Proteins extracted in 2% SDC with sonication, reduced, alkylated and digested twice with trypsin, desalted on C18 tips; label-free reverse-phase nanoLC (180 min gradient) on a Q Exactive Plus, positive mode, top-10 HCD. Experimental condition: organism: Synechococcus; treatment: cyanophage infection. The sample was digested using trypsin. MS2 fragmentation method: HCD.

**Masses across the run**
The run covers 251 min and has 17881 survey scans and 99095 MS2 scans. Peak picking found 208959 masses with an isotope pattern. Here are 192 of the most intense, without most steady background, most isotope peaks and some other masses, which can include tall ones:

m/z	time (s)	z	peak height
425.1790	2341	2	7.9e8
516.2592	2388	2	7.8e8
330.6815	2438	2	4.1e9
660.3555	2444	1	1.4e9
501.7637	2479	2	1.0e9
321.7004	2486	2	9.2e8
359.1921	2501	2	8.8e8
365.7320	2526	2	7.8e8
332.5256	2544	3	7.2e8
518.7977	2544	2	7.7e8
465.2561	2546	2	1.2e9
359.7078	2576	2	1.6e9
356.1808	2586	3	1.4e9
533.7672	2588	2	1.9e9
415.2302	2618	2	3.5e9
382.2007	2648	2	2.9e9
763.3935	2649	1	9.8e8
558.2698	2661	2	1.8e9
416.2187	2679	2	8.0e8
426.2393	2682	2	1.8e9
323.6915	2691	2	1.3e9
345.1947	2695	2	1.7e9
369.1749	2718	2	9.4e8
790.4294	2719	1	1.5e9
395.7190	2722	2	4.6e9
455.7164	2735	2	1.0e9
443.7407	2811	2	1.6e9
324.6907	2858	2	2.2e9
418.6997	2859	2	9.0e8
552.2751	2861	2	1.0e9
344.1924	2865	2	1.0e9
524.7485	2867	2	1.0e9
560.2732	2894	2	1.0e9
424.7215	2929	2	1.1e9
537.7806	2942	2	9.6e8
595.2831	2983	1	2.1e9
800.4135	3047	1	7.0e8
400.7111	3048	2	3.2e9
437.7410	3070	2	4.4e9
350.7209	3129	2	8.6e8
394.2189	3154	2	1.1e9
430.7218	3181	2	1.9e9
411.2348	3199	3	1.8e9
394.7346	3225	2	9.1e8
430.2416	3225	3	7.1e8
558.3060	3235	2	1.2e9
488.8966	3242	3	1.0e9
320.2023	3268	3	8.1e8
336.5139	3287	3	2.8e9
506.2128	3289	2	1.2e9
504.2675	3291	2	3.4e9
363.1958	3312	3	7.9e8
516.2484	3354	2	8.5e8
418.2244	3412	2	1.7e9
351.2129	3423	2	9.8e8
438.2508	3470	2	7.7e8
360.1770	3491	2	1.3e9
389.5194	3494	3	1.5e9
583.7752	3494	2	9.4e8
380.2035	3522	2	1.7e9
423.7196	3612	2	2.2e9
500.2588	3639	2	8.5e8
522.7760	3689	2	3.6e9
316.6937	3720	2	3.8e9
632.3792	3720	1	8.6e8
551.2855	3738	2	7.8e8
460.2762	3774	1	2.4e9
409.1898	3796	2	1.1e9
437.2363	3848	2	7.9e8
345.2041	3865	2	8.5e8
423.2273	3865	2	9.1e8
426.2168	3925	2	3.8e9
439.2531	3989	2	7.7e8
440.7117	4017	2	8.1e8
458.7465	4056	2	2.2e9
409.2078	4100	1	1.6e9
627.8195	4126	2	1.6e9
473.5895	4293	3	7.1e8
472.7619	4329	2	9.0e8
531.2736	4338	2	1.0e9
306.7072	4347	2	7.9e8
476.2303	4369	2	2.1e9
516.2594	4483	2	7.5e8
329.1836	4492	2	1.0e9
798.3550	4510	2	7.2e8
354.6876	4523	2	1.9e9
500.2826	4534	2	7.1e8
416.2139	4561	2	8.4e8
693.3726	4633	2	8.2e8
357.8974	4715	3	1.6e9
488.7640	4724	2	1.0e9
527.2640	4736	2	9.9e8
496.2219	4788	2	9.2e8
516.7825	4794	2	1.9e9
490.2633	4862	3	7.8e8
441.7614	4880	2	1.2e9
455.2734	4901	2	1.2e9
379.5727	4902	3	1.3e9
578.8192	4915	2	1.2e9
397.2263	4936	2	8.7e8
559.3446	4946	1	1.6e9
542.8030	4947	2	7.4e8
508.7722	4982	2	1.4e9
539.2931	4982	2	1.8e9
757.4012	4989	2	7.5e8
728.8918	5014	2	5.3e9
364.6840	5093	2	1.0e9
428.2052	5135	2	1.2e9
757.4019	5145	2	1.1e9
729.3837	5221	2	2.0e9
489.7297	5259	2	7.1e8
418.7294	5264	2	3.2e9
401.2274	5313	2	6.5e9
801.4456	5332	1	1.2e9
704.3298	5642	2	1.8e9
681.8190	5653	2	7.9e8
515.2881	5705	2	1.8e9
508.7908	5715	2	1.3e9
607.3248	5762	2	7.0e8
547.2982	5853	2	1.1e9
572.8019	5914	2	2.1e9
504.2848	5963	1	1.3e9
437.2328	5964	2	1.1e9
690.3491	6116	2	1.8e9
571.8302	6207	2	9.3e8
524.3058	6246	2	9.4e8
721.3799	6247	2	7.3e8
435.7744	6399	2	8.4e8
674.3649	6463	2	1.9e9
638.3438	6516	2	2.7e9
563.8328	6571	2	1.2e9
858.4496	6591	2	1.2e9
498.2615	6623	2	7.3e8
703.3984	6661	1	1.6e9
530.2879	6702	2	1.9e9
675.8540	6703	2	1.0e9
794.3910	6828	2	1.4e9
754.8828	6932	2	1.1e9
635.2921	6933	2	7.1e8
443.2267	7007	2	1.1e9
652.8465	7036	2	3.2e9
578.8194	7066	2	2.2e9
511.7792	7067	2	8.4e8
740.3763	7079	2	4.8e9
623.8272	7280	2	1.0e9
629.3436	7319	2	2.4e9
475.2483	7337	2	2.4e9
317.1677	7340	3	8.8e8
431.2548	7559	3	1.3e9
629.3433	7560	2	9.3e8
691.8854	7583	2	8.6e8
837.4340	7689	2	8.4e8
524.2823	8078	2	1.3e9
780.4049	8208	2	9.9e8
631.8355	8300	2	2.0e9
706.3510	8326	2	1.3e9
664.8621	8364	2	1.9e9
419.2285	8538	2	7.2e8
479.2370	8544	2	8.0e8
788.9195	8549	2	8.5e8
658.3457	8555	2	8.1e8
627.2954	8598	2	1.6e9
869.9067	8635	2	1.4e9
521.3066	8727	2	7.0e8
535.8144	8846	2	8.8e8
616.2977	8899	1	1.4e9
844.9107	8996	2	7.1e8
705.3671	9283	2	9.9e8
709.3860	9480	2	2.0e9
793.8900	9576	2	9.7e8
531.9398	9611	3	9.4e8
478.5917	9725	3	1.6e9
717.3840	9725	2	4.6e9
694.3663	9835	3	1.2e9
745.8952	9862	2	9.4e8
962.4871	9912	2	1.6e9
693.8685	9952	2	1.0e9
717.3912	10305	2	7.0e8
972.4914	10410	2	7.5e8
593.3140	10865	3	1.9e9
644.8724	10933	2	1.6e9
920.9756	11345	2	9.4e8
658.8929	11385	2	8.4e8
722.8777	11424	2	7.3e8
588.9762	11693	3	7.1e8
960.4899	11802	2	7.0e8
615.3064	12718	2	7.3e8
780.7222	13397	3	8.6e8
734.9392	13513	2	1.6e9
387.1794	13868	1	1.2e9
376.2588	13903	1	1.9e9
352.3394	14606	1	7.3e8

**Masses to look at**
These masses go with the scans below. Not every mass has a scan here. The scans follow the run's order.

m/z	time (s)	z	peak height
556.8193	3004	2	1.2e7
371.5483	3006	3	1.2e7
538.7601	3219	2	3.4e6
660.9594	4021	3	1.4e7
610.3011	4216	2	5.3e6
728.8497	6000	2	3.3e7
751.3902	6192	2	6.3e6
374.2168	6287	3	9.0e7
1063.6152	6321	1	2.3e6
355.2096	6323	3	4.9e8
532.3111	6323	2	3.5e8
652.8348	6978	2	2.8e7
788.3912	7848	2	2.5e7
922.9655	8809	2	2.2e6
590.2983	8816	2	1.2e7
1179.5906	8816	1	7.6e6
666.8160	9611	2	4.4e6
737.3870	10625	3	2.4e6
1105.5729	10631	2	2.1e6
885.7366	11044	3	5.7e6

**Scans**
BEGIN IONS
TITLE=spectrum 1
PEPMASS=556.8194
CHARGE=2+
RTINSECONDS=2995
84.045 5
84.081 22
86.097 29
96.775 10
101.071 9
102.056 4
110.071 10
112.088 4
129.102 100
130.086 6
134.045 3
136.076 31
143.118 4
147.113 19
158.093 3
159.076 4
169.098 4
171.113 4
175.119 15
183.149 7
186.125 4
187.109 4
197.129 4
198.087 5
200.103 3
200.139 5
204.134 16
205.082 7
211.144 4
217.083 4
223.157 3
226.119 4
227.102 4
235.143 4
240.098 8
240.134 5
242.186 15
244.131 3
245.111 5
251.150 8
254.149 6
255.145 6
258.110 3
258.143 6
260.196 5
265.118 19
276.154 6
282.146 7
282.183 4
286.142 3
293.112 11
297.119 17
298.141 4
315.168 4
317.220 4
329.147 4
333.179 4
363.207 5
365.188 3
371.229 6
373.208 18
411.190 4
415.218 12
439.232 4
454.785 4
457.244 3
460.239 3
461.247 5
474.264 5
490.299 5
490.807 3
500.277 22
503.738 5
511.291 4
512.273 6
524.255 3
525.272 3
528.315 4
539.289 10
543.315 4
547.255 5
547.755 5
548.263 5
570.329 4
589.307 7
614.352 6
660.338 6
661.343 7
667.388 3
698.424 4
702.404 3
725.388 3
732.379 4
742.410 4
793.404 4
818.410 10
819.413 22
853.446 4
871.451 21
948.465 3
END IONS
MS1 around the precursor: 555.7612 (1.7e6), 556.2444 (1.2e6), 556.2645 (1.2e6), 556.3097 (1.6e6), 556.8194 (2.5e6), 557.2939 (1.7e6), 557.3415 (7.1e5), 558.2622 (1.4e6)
Interpreted peaks: y1+ (134.045) | y2+ (205.082) | y4+ (415.218) | y5+ (543.315) | y6+ (614.352) | y7+ (742.410) | y8+ (871.451) | y9++ (500.277) | b2+ (242.186) | b3+ (371.229) | b5+ (570.329) | b6+ (698.424) | b8++ (454.785) | b9++ (490.299) | y7-NH3+ (725.388) | y8-H2O+ (853.446) | imm(E-H2O) (84.045) | imm(K-NH3) (84.081) | imm(L/I) (86.097) | imm(Q) (101.071) | imm(E) (102.056)
Leading candidate: IKEQAKPIAD
How sure: 0.99

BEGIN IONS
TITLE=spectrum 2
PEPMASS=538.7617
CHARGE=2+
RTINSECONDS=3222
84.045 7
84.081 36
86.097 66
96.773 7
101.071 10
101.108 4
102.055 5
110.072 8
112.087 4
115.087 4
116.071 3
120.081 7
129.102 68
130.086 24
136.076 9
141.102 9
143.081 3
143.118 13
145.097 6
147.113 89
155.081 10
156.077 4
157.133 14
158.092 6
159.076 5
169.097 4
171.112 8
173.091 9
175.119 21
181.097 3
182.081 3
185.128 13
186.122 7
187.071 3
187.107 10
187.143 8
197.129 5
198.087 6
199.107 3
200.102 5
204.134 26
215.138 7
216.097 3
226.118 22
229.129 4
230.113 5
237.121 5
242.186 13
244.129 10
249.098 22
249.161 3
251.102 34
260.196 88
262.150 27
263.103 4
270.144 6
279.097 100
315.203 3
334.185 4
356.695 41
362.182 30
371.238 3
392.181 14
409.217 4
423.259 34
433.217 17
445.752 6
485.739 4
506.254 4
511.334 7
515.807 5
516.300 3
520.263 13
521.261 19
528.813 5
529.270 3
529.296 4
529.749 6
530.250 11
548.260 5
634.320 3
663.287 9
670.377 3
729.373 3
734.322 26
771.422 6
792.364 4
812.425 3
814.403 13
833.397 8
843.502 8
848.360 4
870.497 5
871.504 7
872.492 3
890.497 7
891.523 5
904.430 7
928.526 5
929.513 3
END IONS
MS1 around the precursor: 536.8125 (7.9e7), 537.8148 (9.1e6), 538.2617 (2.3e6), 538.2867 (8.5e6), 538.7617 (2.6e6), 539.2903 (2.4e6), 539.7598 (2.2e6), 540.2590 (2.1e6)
Interpreted peaks: y1+ (175.119) | y5+ (548.260) | y6+ (663.287) | y7+ (734.322) | y8+ (833.397) | y9+ (904.430) | b2+ (173.091) | b3+ (244.129) | y1-NH3+ (158.092) | y2-NH3+ (229.129) | b2-H2O+ (155.081) | b3-H2O+ (226.118) | a2+ (145.097) | precursor-NH3++ (530.250) | imm(R-NH3) (112.087)
Leading candidate: ATAVADC(cam)AAAR
How sure: 0.90

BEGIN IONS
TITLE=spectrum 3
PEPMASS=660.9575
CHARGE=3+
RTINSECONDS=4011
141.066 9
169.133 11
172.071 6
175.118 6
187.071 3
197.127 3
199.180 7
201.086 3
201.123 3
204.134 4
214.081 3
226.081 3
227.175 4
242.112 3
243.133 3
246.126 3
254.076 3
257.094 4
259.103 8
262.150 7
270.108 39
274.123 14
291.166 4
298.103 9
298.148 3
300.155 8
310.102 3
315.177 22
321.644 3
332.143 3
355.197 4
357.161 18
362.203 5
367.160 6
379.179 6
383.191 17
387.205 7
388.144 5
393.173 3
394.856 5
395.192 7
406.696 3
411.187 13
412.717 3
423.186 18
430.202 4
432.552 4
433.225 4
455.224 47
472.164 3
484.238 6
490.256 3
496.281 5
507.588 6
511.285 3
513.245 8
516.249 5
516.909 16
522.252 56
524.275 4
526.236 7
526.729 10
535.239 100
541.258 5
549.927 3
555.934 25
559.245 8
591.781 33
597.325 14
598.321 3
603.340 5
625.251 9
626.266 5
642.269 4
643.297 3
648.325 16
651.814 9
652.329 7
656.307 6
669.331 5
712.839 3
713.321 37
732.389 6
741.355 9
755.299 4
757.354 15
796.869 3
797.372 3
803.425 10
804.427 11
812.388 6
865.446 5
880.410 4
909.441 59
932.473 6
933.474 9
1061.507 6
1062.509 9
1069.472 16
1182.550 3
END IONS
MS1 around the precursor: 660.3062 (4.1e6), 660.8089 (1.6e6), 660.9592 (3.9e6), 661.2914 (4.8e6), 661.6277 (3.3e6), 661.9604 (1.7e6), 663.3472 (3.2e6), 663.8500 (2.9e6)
Interpreted peaks: none
Leading candidate: no reliable match

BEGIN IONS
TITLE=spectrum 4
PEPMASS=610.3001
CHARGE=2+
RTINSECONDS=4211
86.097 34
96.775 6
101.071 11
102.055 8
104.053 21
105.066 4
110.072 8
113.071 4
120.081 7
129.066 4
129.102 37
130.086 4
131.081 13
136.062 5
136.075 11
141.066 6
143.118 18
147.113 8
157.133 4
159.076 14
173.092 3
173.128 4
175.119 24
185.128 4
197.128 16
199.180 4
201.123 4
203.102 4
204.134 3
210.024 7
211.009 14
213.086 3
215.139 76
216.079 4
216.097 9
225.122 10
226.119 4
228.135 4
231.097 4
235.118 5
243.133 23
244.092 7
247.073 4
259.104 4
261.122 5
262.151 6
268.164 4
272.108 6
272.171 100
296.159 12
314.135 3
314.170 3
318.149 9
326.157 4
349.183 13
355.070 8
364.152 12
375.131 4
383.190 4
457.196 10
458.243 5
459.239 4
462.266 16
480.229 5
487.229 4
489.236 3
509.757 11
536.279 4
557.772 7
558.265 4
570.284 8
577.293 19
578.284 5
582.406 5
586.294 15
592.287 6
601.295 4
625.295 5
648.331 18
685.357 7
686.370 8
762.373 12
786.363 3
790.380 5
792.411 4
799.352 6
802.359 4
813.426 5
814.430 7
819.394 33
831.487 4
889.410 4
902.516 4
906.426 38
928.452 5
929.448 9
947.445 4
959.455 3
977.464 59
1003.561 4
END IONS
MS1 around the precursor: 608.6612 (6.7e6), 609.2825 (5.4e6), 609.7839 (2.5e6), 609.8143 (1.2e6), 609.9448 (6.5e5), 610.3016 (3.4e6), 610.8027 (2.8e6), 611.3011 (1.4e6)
Interpreted peaks: y1+ (175.119) | y2+ (262.151) | y3+ (349.183) | y4+ (462.266) | y5+ (577.293) | y6+ (648.331) | y7+ (762.373) | y8+ (819.394) | y9+ (906.426) | y10+ (977.464) | y10++ (489.236) | b2+ (243.133) | b3+ (314.170) | y10-H2O+ (959.455) | y10-H2O++ (480.229) | b2-H2O+ (225.122) | b3-H2O+ (296.159) | b4-H2O+ (383.190) | b7-H2O+ (625.295) | a1+ (102.055) | a2+ (215.139) | precursor-H2O++ (601.295) | AS-CO internal (131.081) | AS-H2O internal (141.066) | IA-CO internal (157.133) | AS internal (159.076) | LS-CO internal (173.128) | IA internal (185.128) | LS internal (201.123) | ASG internal (216.097) | SGN internal (259.104) | imm(L/I) (86.097)
Leading candidate: EIASGNADLSSR
How sure: 0.99

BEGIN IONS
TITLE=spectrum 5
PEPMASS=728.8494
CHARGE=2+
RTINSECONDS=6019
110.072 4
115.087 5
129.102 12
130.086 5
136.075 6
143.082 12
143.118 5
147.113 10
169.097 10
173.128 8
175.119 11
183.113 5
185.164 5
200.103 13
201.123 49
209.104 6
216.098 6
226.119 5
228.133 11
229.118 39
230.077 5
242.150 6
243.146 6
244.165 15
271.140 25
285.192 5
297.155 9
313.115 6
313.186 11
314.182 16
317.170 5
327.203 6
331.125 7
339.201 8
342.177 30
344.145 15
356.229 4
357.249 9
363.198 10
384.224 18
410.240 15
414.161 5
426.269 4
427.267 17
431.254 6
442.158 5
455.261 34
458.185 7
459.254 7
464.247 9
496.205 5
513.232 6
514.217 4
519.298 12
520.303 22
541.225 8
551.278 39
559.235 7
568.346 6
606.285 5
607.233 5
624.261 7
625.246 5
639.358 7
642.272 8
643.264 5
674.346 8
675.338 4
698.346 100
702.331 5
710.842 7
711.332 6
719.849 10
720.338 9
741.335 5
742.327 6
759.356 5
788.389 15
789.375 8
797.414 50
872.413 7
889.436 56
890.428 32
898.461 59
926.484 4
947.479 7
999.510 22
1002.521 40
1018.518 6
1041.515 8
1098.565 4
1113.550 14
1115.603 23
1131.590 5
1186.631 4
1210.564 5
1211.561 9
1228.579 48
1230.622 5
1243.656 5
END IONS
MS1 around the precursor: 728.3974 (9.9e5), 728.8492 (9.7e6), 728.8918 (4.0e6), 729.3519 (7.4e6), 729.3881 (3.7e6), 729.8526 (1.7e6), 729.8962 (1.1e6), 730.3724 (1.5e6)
Interpreted peaks: y1+ (175.119) | y3+ (363.198) | y4+ (464.247) | y5+ (551.278) | y6+ (698.346) | y7+ (797.414) | y8+ (898.461) | y9+ (999.510) | y10+ (1113.550) | y11+ (1228.579) | b2+ (229.118) | b3+ (344.145) | b4+ (458.185) | b5+ (559.235) | b7+ (759.356) | y11-H2O+ (1210.564) | y11-NH3+ (1211.561) | y11-NH3++ (606.285) | b5-H2O+ (541.225) | b6-H2O+ (642.272) | b7-H2O+ (741.335) | b7-NH3+ (742.327) | a2+ (201.123) | precursor-H2O++ (719.849) | precursor-NH3++ (720.338) | NT internal (216.098) | DN internal (230.077) | DNT-H2O internal (313.115) | DNT internal (331.125)
Leading candidate: VEDNTTVFSTSTR
How sure: 0.99
Apparently also in the isolation window: AAAGALITNTNSQPK/2 at m/z 728.89, with b2+ (143.082) | y1+ (147.113) | y2+ (244.165) | b4+ (271.140) | b5+ (342.177) | b6+ (455.261) | y4+ (459.254) | b7+ (568.346) | y6+ (674.346) | y7+ (788.389) | y8+ (889.436) | y9+ (1002.521) | y10+ (1115.603) | y12+ (1243.656)

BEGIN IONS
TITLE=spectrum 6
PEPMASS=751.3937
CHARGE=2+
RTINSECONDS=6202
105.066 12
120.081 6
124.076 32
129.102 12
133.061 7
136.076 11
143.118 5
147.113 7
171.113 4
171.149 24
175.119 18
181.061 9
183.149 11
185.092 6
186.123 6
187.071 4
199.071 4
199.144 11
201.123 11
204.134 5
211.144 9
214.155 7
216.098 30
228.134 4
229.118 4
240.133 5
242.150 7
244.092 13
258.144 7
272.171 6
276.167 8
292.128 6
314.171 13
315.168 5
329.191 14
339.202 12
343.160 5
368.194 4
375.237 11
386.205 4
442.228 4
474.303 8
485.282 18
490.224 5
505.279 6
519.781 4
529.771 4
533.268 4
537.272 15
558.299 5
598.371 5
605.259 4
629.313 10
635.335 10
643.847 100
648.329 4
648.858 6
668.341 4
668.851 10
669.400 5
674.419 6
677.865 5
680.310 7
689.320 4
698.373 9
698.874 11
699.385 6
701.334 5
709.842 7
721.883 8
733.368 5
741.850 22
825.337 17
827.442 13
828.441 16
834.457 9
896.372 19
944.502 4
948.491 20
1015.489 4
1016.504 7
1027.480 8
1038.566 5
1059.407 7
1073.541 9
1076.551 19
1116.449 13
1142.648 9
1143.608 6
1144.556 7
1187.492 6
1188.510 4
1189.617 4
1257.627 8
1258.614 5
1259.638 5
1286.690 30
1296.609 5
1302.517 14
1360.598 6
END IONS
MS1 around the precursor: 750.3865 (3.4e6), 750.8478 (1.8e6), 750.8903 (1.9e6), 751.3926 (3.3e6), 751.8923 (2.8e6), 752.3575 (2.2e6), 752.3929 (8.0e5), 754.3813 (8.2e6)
Interpreted peaks: y1+ (175.119) | y2+ (276.167) | y3+ (375.237) | y4+ (474.303) | y6+ (674.419) | y7+ (834.457) | y8+ (948.491) | y9+ (1076.551) | y11+ (1286.690) | y11++ (643.847) | b2+ (216.098) | b6+ (668.341) | y9-H2O++ (529.771) | y11-NH3++ (635.335) | y12-H2O++ (698.874) | b2-NH3+ (199.071) | b5-NH3+ (537.272) | QPL internal (339.202)
Leading candidate: SQPLQNC(cam)TVVVTR
How sure: 0.99

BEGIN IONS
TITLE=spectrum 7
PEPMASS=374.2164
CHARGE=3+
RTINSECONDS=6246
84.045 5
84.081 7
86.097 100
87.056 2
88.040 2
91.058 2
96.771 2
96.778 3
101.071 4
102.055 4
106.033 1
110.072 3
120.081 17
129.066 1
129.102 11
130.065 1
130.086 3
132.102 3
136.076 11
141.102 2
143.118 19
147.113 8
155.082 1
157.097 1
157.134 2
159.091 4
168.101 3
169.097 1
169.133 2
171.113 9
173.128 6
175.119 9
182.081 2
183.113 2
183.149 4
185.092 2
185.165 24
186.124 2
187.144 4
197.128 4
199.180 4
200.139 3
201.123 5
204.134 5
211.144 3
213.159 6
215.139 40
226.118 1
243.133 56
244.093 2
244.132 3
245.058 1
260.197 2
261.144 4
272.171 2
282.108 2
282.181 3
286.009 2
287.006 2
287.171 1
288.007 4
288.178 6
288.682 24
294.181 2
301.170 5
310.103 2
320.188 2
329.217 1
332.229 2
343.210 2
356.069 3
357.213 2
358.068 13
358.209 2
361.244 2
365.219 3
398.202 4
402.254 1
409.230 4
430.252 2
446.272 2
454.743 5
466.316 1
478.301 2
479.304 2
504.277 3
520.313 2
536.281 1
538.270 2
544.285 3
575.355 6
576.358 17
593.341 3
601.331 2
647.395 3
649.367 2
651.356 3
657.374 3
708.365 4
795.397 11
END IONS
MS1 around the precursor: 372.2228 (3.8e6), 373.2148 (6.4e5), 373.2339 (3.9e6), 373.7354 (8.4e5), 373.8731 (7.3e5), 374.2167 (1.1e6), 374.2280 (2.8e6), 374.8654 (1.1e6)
Interpreted peaks: y1+ (147.113) | y2+ (332.229) | y3+ (446.272) | y4+ (593.341) | y5+ (708.365) | y6+ (795.397) | y6++ (398.202) | y7++ (454.743) | y8++ (504.277) | b2+ (213.159) | y1-H2O+ (129.102) | y1-NH3+ (130.086) | a2+ (185.165) | imm(K-NH3) (84.081) | imm(L/I) (86.097) | imm(N) (87.056) | imm(D) (88.040) | imm(F) (120.081)
Leading candidate: LVLSDFNK(cam)K
How sure: 0.75
Runners-up: another sequence or form (0.25)

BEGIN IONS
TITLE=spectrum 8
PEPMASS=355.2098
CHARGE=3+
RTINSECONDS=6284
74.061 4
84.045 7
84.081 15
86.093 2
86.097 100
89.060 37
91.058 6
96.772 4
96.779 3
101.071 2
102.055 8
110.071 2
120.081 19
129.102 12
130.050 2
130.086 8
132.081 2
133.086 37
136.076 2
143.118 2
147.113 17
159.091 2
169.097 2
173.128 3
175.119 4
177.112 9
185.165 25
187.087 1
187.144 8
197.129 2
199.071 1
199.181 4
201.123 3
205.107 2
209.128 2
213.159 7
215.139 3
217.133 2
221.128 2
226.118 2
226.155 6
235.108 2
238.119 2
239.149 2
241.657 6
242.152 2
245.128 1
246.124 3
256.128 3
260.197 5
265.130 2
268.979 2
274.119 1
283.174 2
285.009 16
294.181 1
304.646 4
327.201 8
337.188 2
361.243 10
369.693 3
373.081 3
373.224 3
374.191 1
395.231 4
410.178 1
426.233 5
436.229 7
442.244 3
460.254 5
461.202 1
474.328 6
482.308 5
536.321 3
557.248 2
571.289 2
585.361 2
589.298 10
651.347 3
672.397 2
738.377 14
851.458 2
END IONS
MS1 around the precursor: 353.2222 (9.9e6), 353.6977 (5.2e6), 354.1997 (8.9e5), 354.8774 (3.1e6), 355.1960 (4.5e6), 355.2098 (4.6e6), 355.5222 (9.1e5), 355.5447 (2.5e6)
Interpreted peaks: y1+ (147.113) | y1++ (74.061) | y4+ (536.321) | y5+ (651.347) | y6+ (738.377) | y6++ (369.693) | y7+ (851.458) | y7++ (426.233) | b2+ (213.159) | y1-H2O+ (129.102) | y1-NH3+ (130.086) | a2+ (185.165) | imm(K-NH3) (84.081) | imm(L/I) (86.097) | imm(F) (120.081)
Leading candidate: LVLSDFNKK
How sure: 0.99

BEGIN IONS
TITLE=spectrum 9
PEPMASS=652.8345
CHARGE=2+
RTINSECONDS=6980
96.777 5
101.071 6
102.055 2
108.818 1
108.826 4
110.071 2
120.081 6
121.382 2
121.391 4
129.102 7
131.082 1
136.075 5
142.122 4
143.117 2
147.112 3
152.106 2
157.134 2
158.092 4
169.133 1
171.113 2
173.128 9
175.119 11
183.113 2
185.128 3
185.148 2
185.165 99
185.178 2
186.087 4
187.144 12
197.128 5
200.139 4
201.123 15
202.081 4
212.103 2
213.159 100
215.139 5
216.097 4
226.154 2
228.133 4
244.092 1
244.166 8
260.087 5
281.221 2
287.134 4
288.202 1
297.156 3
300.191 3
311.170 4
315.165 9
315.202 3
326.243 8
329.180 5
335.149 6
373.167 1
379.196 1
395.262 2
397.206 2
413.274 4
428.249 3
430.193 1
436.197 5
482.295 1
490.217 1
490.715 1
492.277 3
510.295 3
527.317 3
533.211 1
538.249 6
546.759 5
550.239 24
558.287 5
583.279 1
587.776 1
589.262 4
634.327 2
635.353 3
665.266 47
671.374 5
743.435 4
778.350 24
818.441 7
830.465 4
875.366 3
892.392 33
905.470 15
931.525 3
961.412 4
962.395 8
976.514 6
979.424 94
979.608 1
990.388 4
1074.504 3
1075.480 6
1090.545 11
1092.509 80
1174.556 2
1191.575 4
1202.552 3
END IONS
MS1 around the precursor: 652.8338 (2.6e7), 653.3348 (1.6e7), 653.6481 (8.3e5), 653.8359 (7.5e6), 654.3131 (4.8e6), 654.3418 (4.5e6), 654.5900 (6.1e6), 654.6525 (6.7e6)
Interpreted peaks: y1+ (175.119) | y2+ (335.149) | y3+ (436.197) | y4+ (550.239) | y5+ (665.266) | y6+ (778.350) | y7+ (892.392) | y8+ (979.424) | y8++ (490.217) | y9+ (1092.509) | y9++ (546.759) | y10+ (1191.575) | b2+ (213.159) | b3+ (326.243) | b4+ (413.274) | b5+ (527.317) | y1-NH3+ (158.092) | y4-NH3+ (533.211) | y7-NH3+ (875.366) | y8-H2O+ (961.412) | y8-NH3+ (962.395) | y9-H2O+ (1074.504) | y9-NH3+ (1075.480) | y9-NH3++ (538.249) | y10-NH3+ (1174.556) | y10-NH3++ (587.776) | b4-H2O+ (395.262) | b5-NH3+ (510.295) | a2+ (185.165) | IS-CO internal (173.128) | IS-H2O internal (183.113) | NL-CO internal (200.139) | IS internal (201.123) | SN internal (202.081) | NT internal (216.097) | NL internal (228.133) | ISN-H2O internal (297.156) | VIS internal (300.191) | ISN internal (315.165) | ISNL internal (428.249) | SNLD internal (430.193) | y8++ isotope (490.715)
Leading candidate: LVISNLDNTC(cam)R
How sure: 0.99

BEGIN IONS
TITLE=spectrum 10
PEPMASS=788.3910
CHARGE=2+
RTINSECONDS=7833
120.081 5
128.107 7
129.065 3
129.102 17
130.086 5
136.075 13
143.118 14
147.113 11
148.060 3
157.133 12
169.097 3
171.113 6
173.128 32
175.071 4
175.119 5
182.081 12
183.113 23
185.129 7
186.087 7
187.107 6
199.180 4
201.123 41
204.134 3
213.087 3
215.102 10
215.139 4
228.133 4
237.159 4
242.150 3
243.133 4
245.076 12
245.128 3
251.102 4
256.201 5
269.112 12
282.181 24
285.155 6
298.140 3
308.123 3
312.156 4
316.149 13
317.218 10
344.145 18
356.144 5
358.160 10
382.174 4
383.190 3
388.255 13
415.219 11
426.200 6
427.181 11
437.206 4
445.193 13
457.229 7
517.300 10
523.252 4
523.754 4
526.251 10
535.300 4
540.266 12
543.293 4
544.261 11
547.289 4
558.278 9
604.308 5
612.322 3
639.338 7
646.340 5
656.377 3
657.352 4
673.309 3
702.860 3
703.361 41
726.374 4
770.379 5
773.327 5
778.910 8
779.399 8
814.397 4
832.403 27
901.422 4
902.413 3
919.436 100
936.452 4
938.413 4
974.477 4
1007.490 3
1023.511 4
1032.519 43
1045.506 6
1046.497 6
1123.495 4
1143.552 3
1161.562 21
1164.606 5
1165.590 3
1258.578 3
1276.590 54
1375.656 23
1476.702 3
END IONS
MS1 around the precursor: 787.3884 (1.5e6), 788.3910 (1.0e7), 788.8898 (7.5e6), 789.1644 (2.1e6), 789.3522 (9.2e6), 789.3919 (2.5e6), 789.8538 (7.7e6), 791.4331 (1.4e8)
Interpreted peaks: y1+ (147.113) | y3+ (317.218) | y4+ (388.255) | y5+ (517.300) | y6+ (646.340) | y7+ (703.361) | y8+ (832.403) | y9+ (919.436) | y10+ (1032.519) | y11+ (1161.562) | y12+ (1276.590) | y13+ (1375.656) | y14+ (1476.702) | b2+ (201.123) | b4+ (415.219) | b5+ (544.261) | y1-H2O+ (129.102) | y1-NH3+ (130.086) | y8-H2O+ (814.397) | y9-H2O+ (901.422) | y9-NH3+ (902.413) | y11-H2O+ (1143.552) | y12-H2O+ (1258.578) | b2-H2O+ (183.113) | b3-H2O+ (282.181) | b5-H2O+ (526.251) | b6-H2O+ (639.338) | a2+ (173.128) | AG internal (129.065) | GI-CO internal (143.118) | GI internal (171.113) | VD-CO internal (187.107) | VD internal (215.102) | EL-CO internal (215.139) | AGI internal (242.150) | EL internal (243.133) | DE internal (245.076) | TVD-H2O internal (298.140) | TVD internal (316.149) | VDE internal (344.145) | DEL internal (358.160) | TVDE internal (445.193) | VDEL internal (457.229)
Leading candidate: VTVDELSEGEEAGIK
How sure: 0.99

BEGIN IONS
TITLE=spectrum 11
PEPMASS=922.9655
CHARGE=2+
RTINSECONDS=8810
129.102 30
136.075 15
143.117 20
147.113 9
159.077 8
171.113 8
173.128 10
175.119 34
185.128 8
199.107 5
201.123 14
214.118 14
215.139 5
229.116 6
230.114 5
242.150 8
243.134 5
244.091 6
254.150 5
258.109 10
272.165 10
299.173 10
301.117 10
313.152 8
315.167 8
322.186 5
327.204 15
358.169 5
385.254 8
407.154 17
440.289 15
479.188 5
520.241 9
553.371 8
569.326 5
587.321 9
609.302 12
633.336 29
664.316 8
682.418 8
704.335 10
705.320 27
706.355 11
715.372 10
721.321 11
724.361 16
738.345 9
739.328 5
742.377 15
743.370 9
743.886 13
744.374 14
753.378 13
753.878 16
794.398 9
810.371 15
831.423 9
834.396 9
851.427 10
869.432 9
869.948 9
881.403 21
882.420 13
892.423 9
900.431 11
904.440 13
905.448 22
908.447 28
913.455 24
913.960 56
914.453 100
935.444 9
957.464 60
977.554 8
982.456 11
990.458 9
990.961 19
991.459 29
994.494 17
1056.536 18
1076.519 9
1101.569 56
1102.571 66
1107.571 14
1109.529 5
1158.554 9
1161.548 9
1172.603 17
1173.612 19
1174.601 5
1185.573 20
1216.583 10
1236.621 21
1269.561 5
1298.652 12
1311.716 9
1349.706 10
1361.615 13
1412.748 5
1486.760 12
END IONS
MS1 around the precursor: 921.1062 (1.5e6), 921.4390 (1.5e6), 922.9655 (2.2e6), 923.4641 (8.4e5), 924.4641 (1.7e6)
Interpreted peaks: y1+ (175.119) | y7+ (810.371) | y8+ (881.403) | y9+ (994.494) | y10+ (1107.571) | y11+ (1236.621) | y12+ (1349.706) | y13+ (1486.760) | y13++ (743.886) | y14++ (794.398) | b2+ (258.109) | b5+ (609.302) | b6+ (738.345) | b7+ (851.427) | y6-H2O+ (705.320) | b4-NH3+ (479.188) | b6-NH3+ (721.321) | b7-NH3+ (834.396) | a2+ (230.114) | precursor-H2O++ (913.960) | precursor-NH3++ (914.453)
Leading candidate: QETHLELIASENFASR
How sure: 0.90

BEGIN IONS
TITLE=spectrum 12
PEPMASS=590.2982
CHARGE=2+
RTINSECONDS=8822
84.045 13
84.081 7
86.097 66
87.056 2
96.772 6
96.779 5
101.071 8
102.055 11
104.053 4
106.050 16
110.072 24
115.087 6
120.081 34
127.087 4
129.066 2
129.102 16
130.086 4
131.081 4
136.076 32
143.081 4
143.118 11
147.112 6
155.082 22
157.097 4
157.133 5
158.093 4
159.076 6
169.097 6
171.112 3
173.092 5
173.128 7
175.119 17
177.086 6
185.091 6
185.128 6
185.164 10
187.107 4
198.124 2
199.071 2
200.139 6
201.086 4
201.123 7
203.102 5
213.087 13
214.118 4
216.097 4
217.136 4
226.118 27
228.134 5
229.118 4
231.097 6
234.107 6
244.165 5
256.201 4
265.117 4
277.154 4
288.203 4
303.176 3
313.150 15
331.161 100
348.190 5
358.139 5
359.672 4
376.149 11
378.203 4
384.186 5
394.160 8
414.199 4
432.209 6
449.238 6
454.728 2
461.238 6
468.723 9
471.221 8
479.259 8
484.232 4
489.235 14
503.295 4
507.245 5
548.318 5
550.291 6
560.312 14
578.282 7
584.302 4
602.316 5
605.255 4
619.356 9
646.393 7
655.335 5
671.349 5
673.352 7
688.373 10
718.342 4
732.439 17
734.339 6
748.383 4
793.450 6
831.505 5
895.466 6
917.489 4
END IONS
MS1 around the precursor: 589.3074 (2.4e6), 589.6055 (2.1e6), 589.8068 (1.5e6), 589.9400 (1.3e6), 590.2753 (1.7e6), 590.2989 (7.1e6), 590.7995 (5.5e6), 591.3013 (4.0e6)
Interpreted peaks: y1+ (106.050) | y2+ (177.086) | y3+ (234.107) | y4+ (331.161) | y5+ (432.209) | y6+ (489.235) | y7+ (602.316) | y8+ (673.352) | b2+ (231.097) | b3+ (394.160) | b4+ (507.245) | b5+ (578.282) | b7+ (748.383) | y2-H2O+ (159.076) | y3-H2O+ (216.097) | y4-H2O+ (313.150) | y5-H2O+ (414.199) | y6-H2O+ (471.221) | y7-H2O+ (584.302) | y8-H2O+ (655.335) | b2-H2O+ (213.087) | b3-H2O+ (376.149) | a1+ (102.055) | a2+ (203.102) | a5+ (550.291) | GA-CO internal (101.071) | PG-CO internal (127.087) | GA internal (129.066) | LG-CO internal (143.118) | PG internal (155.082) | LA-CO internal (157.133) | LG internal (171.112) | LA internal (185.128) | PGA internal (226.118) | TY internal (265.117) | YL internal (277.154) | YLA internal (348.190) | TYL internal (378.203) | TYLA internal (449.238) | imm(E-H2O) (84.045) | imm(L/I) (86.097) | imm(Y) (136.076)
Leading candidate: ETYLALGTPGAS
How sure: 0.99

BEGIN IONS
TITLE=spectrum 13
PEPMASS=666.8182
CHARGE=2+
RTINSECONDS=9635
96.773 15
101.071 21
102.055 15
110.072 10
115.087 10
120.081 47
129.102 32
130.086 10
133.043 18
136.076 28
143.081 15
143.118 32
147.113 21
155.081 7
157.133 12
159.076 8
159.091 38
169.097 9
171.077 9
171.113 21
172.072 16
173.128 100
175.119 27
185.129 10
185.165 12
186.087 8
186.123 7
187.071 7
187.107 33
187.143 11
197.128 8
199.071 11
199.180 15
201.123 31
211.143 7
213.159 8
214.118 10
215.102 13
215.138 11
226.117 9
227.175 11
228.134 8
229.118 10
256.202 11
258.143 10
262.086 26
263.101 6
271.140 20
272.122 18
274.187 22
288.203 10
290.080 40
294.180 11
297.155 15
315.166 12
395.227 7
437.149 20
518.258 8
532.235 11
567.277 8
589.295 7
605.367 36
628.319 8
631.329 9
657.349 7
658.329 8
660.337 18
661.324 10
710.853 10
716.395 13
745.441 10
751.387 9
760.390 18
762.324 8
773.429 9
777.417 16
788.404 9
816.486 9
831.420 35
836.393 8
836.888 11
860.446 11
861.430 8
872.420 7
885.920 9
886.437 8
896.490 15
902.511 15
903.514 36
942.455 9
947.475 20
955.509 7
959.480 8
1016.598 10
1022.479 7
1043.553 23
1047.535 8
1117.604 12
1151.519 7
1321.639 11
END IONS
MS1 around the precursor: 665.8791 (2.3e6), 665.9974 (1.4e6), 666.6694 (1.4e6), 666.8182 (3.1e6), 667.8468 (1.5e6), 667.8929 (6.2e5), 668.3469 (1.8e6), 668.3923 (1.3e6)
Interpreted peaks: y1+ (147.113) | y2+ (294.180) | y3+ (395.227) | y5+ (605.367) | y7+ (896.490) | y8+ (1043.553) | b2+ (290.080) | b3+ (437.149) | y1-H2O+ (129.102) | y1-NH3+ (130.086) | y6-NH3+ (716.395) | a1+ (133.043) | a2+ (262.086) | imm(Q) (101.071) | imm(E) (102.055) | imm(F) (120.081) | imm(Y) (136.076)
Leading candidate: C(cam)EFYQPLTFK
How sure: 0.99

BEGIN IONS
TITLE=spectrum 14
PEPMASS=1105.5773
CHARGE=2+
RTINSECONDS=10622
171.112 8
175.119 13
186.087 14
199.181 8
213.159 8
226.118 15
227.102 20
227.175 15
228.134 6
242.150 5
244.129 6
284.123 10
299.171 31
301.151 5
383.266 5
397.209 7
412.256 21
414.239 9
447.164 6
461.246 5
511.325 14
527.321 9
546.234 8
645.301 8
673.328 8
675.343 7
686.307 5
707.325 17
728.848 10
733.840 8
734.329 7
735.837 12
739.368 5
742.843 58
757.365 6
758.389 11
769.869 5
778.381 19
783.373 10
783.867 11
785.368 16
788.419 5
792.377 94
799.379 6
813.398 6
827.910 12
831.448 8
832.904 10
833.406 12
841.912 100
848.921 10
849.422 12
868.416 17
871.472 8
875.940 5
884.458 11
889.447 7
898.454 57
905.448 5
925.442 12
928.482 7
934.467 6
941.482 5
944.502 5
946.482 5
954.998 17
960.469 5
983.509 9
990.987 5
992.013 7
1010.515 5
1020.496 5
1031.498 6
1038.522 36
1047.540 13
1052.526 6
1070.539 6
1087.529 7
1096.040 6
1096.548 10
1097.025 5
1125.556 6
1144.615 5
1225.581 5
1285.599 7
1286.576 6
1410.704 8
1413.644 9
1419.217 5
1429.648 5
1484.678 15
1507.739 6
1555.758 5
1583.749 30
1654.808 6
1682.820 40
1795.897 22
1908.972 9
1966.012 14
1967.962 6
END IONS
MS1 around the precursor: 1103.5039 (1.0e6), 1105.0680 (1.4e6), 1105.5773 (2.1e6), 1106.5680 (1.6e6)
Interpreted peaks: y2+ (244.129) | y3+ (301.151) | y4+ (414.239) | y5+ (527.321) | b2+ (171.112) | b4+ (397.209) | b7+ (739.368) | b8+ (868.416) | b9+ (925.442) | b10+ (1038.522) | b11+ (1125.556) | b12+ (1285.599) | b13+ (1413.644) | b13++ (707.325) | b14+ (1484.678) | b14++ (742.843) | b15+ (1583.749) | b15++ (792.377) | b16+ (1682.820) | b16++ (841.912) | b17+ (1795.897) | b17++ (898.454) | b18+ (1908.972) | b18++ (954.998) | b19+ (1966.012) | b19++ (983.509) | b20++ (1047.540) | y2-H2O+ (226.118) | y2-NH3+ (227.102) | y3-NH3+ (284.123) | b14-H2O++ (733.840) | b14-NH3++ (734.329) | b15-H2O++ (783.373) | b15-NH3++ (783.867) | b16-H2O++ (832.904) | b16-NH3++ (833.406) | b17-H2O++ (889.447) | b18-NH3++ (946.482) | a15+ (1555.758) | precursor-NH3++ (1096.548) | GQ internal (186.087) | LL-CO internal (199.181) | VL internal (213.159) | LL internal (227.175) | QAV internal (299.171) | AVVL internal (383.266) | LLGQ internal (412.256) | SC(cam)QA internal (447.164)
Leading candidate: LGPEGREEGISC(cam)QAVVLLGQP as its M+1 isotope
How sure: 0.90

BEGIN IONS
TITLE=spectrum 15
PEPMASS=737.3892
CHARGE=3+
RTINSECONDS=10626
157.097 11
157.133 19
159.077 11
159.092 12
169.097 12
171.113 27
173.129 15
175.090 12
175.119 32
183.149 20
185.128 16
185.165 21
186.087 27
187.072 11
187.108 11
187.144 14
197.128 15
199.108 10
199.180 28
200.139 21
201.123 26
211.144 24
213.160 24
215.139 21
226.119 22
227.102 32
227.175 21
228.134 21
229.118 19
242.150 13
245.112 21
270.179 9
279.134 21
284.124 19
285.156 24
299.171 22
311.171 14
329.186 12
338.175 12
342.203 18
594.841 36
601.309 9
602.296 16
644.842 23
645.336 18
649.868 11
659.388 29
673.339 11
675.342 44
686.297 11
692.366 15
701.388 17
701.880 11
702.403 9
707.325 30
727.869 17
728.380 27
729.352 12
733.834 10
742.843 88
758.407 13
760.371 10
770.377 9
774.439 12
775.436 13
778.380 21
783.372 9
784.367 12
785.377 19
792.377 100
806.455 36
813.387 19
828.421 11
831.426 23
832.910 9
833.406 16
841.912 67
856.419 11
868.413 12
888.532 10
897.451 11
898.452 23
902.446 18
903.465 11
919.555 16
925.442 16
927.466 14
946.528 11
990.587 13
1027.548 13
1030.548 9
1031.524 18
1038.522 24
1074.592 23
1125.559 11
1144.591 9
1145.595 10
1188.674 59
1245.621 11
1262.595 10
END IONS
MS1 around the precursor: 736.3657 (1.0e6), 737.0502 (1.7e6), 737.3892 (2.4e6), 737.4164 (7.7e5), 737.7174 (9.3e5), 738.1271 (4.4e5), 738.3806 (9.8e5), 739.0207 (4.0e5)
Interpreted peaks: b2+ (171.113) | b8+ (868.413) | b9+ (925.442) | b10+ (1038.522) | b11+ (1125.559) | b13++ (707.325) | b14++ (742.843) | b15++ (792.377) | b16++ (841.912) | b17++ (898.452) | y2-H2O+ (226.119) | y2-NH3+ (227.102) | y3-NH3+ (284.124) | b14-H2O++ (733.834) | b15-H2O++ (783.372) | b16-H2O++ (832.910) | b16-NH3++ (833.406) | AVV internal (270.179) | QAV internal (299.171)
Leading candidate: LGPEGREEGISC(cam)QAVVLLGQP as its M+1 isotope
How sure: 0.90

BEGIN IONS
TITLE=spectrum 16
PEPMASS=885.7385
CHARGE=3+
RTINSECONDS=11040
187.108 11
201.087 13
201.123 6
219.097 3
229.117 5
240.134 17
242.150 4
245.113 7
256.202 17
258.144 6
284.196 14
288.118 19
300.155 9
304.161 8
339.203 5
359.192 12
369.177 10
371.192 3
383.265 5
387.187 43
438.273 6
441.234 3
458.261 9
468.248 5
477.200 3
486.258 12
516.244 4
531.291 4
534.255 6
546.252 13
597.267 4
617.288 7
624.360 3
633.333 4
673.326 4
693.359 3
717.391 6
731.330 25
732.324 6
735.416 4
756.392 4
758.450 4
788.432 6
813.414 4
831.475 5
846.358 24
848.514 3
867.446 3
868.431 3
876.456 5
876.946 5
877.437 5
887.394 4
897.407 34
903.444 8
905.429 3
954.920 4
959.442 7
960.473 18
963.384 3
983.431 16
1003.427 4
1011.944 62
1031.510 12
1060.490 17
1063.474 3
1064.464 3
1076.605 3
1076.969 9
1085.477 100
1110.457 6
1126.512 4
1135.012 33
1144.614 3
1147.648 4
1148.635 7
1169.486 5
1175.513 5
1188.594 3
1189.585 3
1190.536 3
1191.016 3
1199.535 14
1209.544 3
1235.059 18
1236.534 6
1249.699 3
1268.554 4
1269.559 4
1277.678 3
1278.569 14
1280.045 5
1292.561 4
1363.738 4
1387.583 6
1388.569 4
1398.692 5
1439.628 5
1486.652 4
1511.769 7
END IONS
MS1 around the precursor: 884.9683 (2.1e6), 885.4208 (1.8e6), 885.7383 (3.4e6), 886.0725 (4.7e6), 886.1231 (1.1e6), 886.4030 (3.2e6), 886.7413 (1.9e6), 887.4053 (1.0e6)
Interpreted peaks: y2+ (304.161) | y4+ (546.252) | y5+ (617.288) | y6+ (731.330) | y7+ (846.358) | y8+ (959.442) | y9+ (1060.490) | y10+ (1175.513) | y14++ (897.407) | y15++ (954.920) | y16++ (983.431) | y17++ (1011.944) | y18++ (1085.477) | y19++ (1135.012) | y20++ (1199.535) | y21++ (1235.059) | y22++ (1278.569) | b2+ (187.108) | b3+ (258.144) | b4+ (387.187) | b5+ (486.258) | b16++ (905.429) | y17-NH3++ (1003.427) | y18-NH3++ (1076.969) | y20-H2O++ (1190.536) | y20-NH3++ (1191.016) | y22-H2O++ (1269.559) | b3-H2O+ (240.134) | b4-H2O+ (369.177) | b5-H2O+ (468.248) | a4+ (359.192) | a5+ (458.261) | AE internal (201.087) | EV-CO internal (201.123) | EV internal (229.117) | SAE internal (288.118) | AEV internal (300.155)
Leading candidate: VSAEVFGGDWREFDTIDNAP(ox)EER
How sure: 0.75
Runners-up: another sequence or form (0.25)

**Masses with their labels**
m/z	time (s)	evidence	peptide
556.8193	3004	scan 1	IKEQAKPIAD
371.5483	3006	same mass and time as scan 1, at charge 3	IKEQAKPIAD
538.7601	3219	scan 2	ATAVADC(cam)AAAR
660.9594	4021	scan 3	no label
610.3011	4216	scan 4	EIASGNADLSSR
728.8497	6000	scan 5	VEDNTTVFSTSTR
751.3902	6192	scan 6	SQPLQNC(cam)TVVVTR
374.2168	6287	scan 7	LVLSDFNK(cam)K (uncertain)
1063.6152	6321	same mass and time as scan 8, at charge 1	LVLSDFNKK
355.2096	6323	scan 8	LVLSDFNKK
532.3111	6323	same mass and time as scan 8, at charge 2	LVLSDFNKK
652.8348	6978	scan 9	LVISNLDNTC(cam)R
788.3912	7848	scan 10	VTVDELSEGEEAGIK
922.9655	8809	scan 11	QETHLELIASENFASR
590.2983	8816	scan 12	ETYLALGTPGAS
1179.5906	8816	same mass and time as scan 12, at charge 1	ETYLALGTPGAS
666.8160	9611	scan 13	C(cam)EFYQPLTFK
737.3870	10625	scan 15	LGPEGREEGISC(cam)QAVVLLGQP as its M+1 isotope
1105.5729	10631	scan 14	LGPEGREEGISC(cam)QAVVLLGQP as its M+1 isotope
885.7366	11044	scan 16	VSAEVFGGDWREFDTIDNAP(ox)EER (uncertain)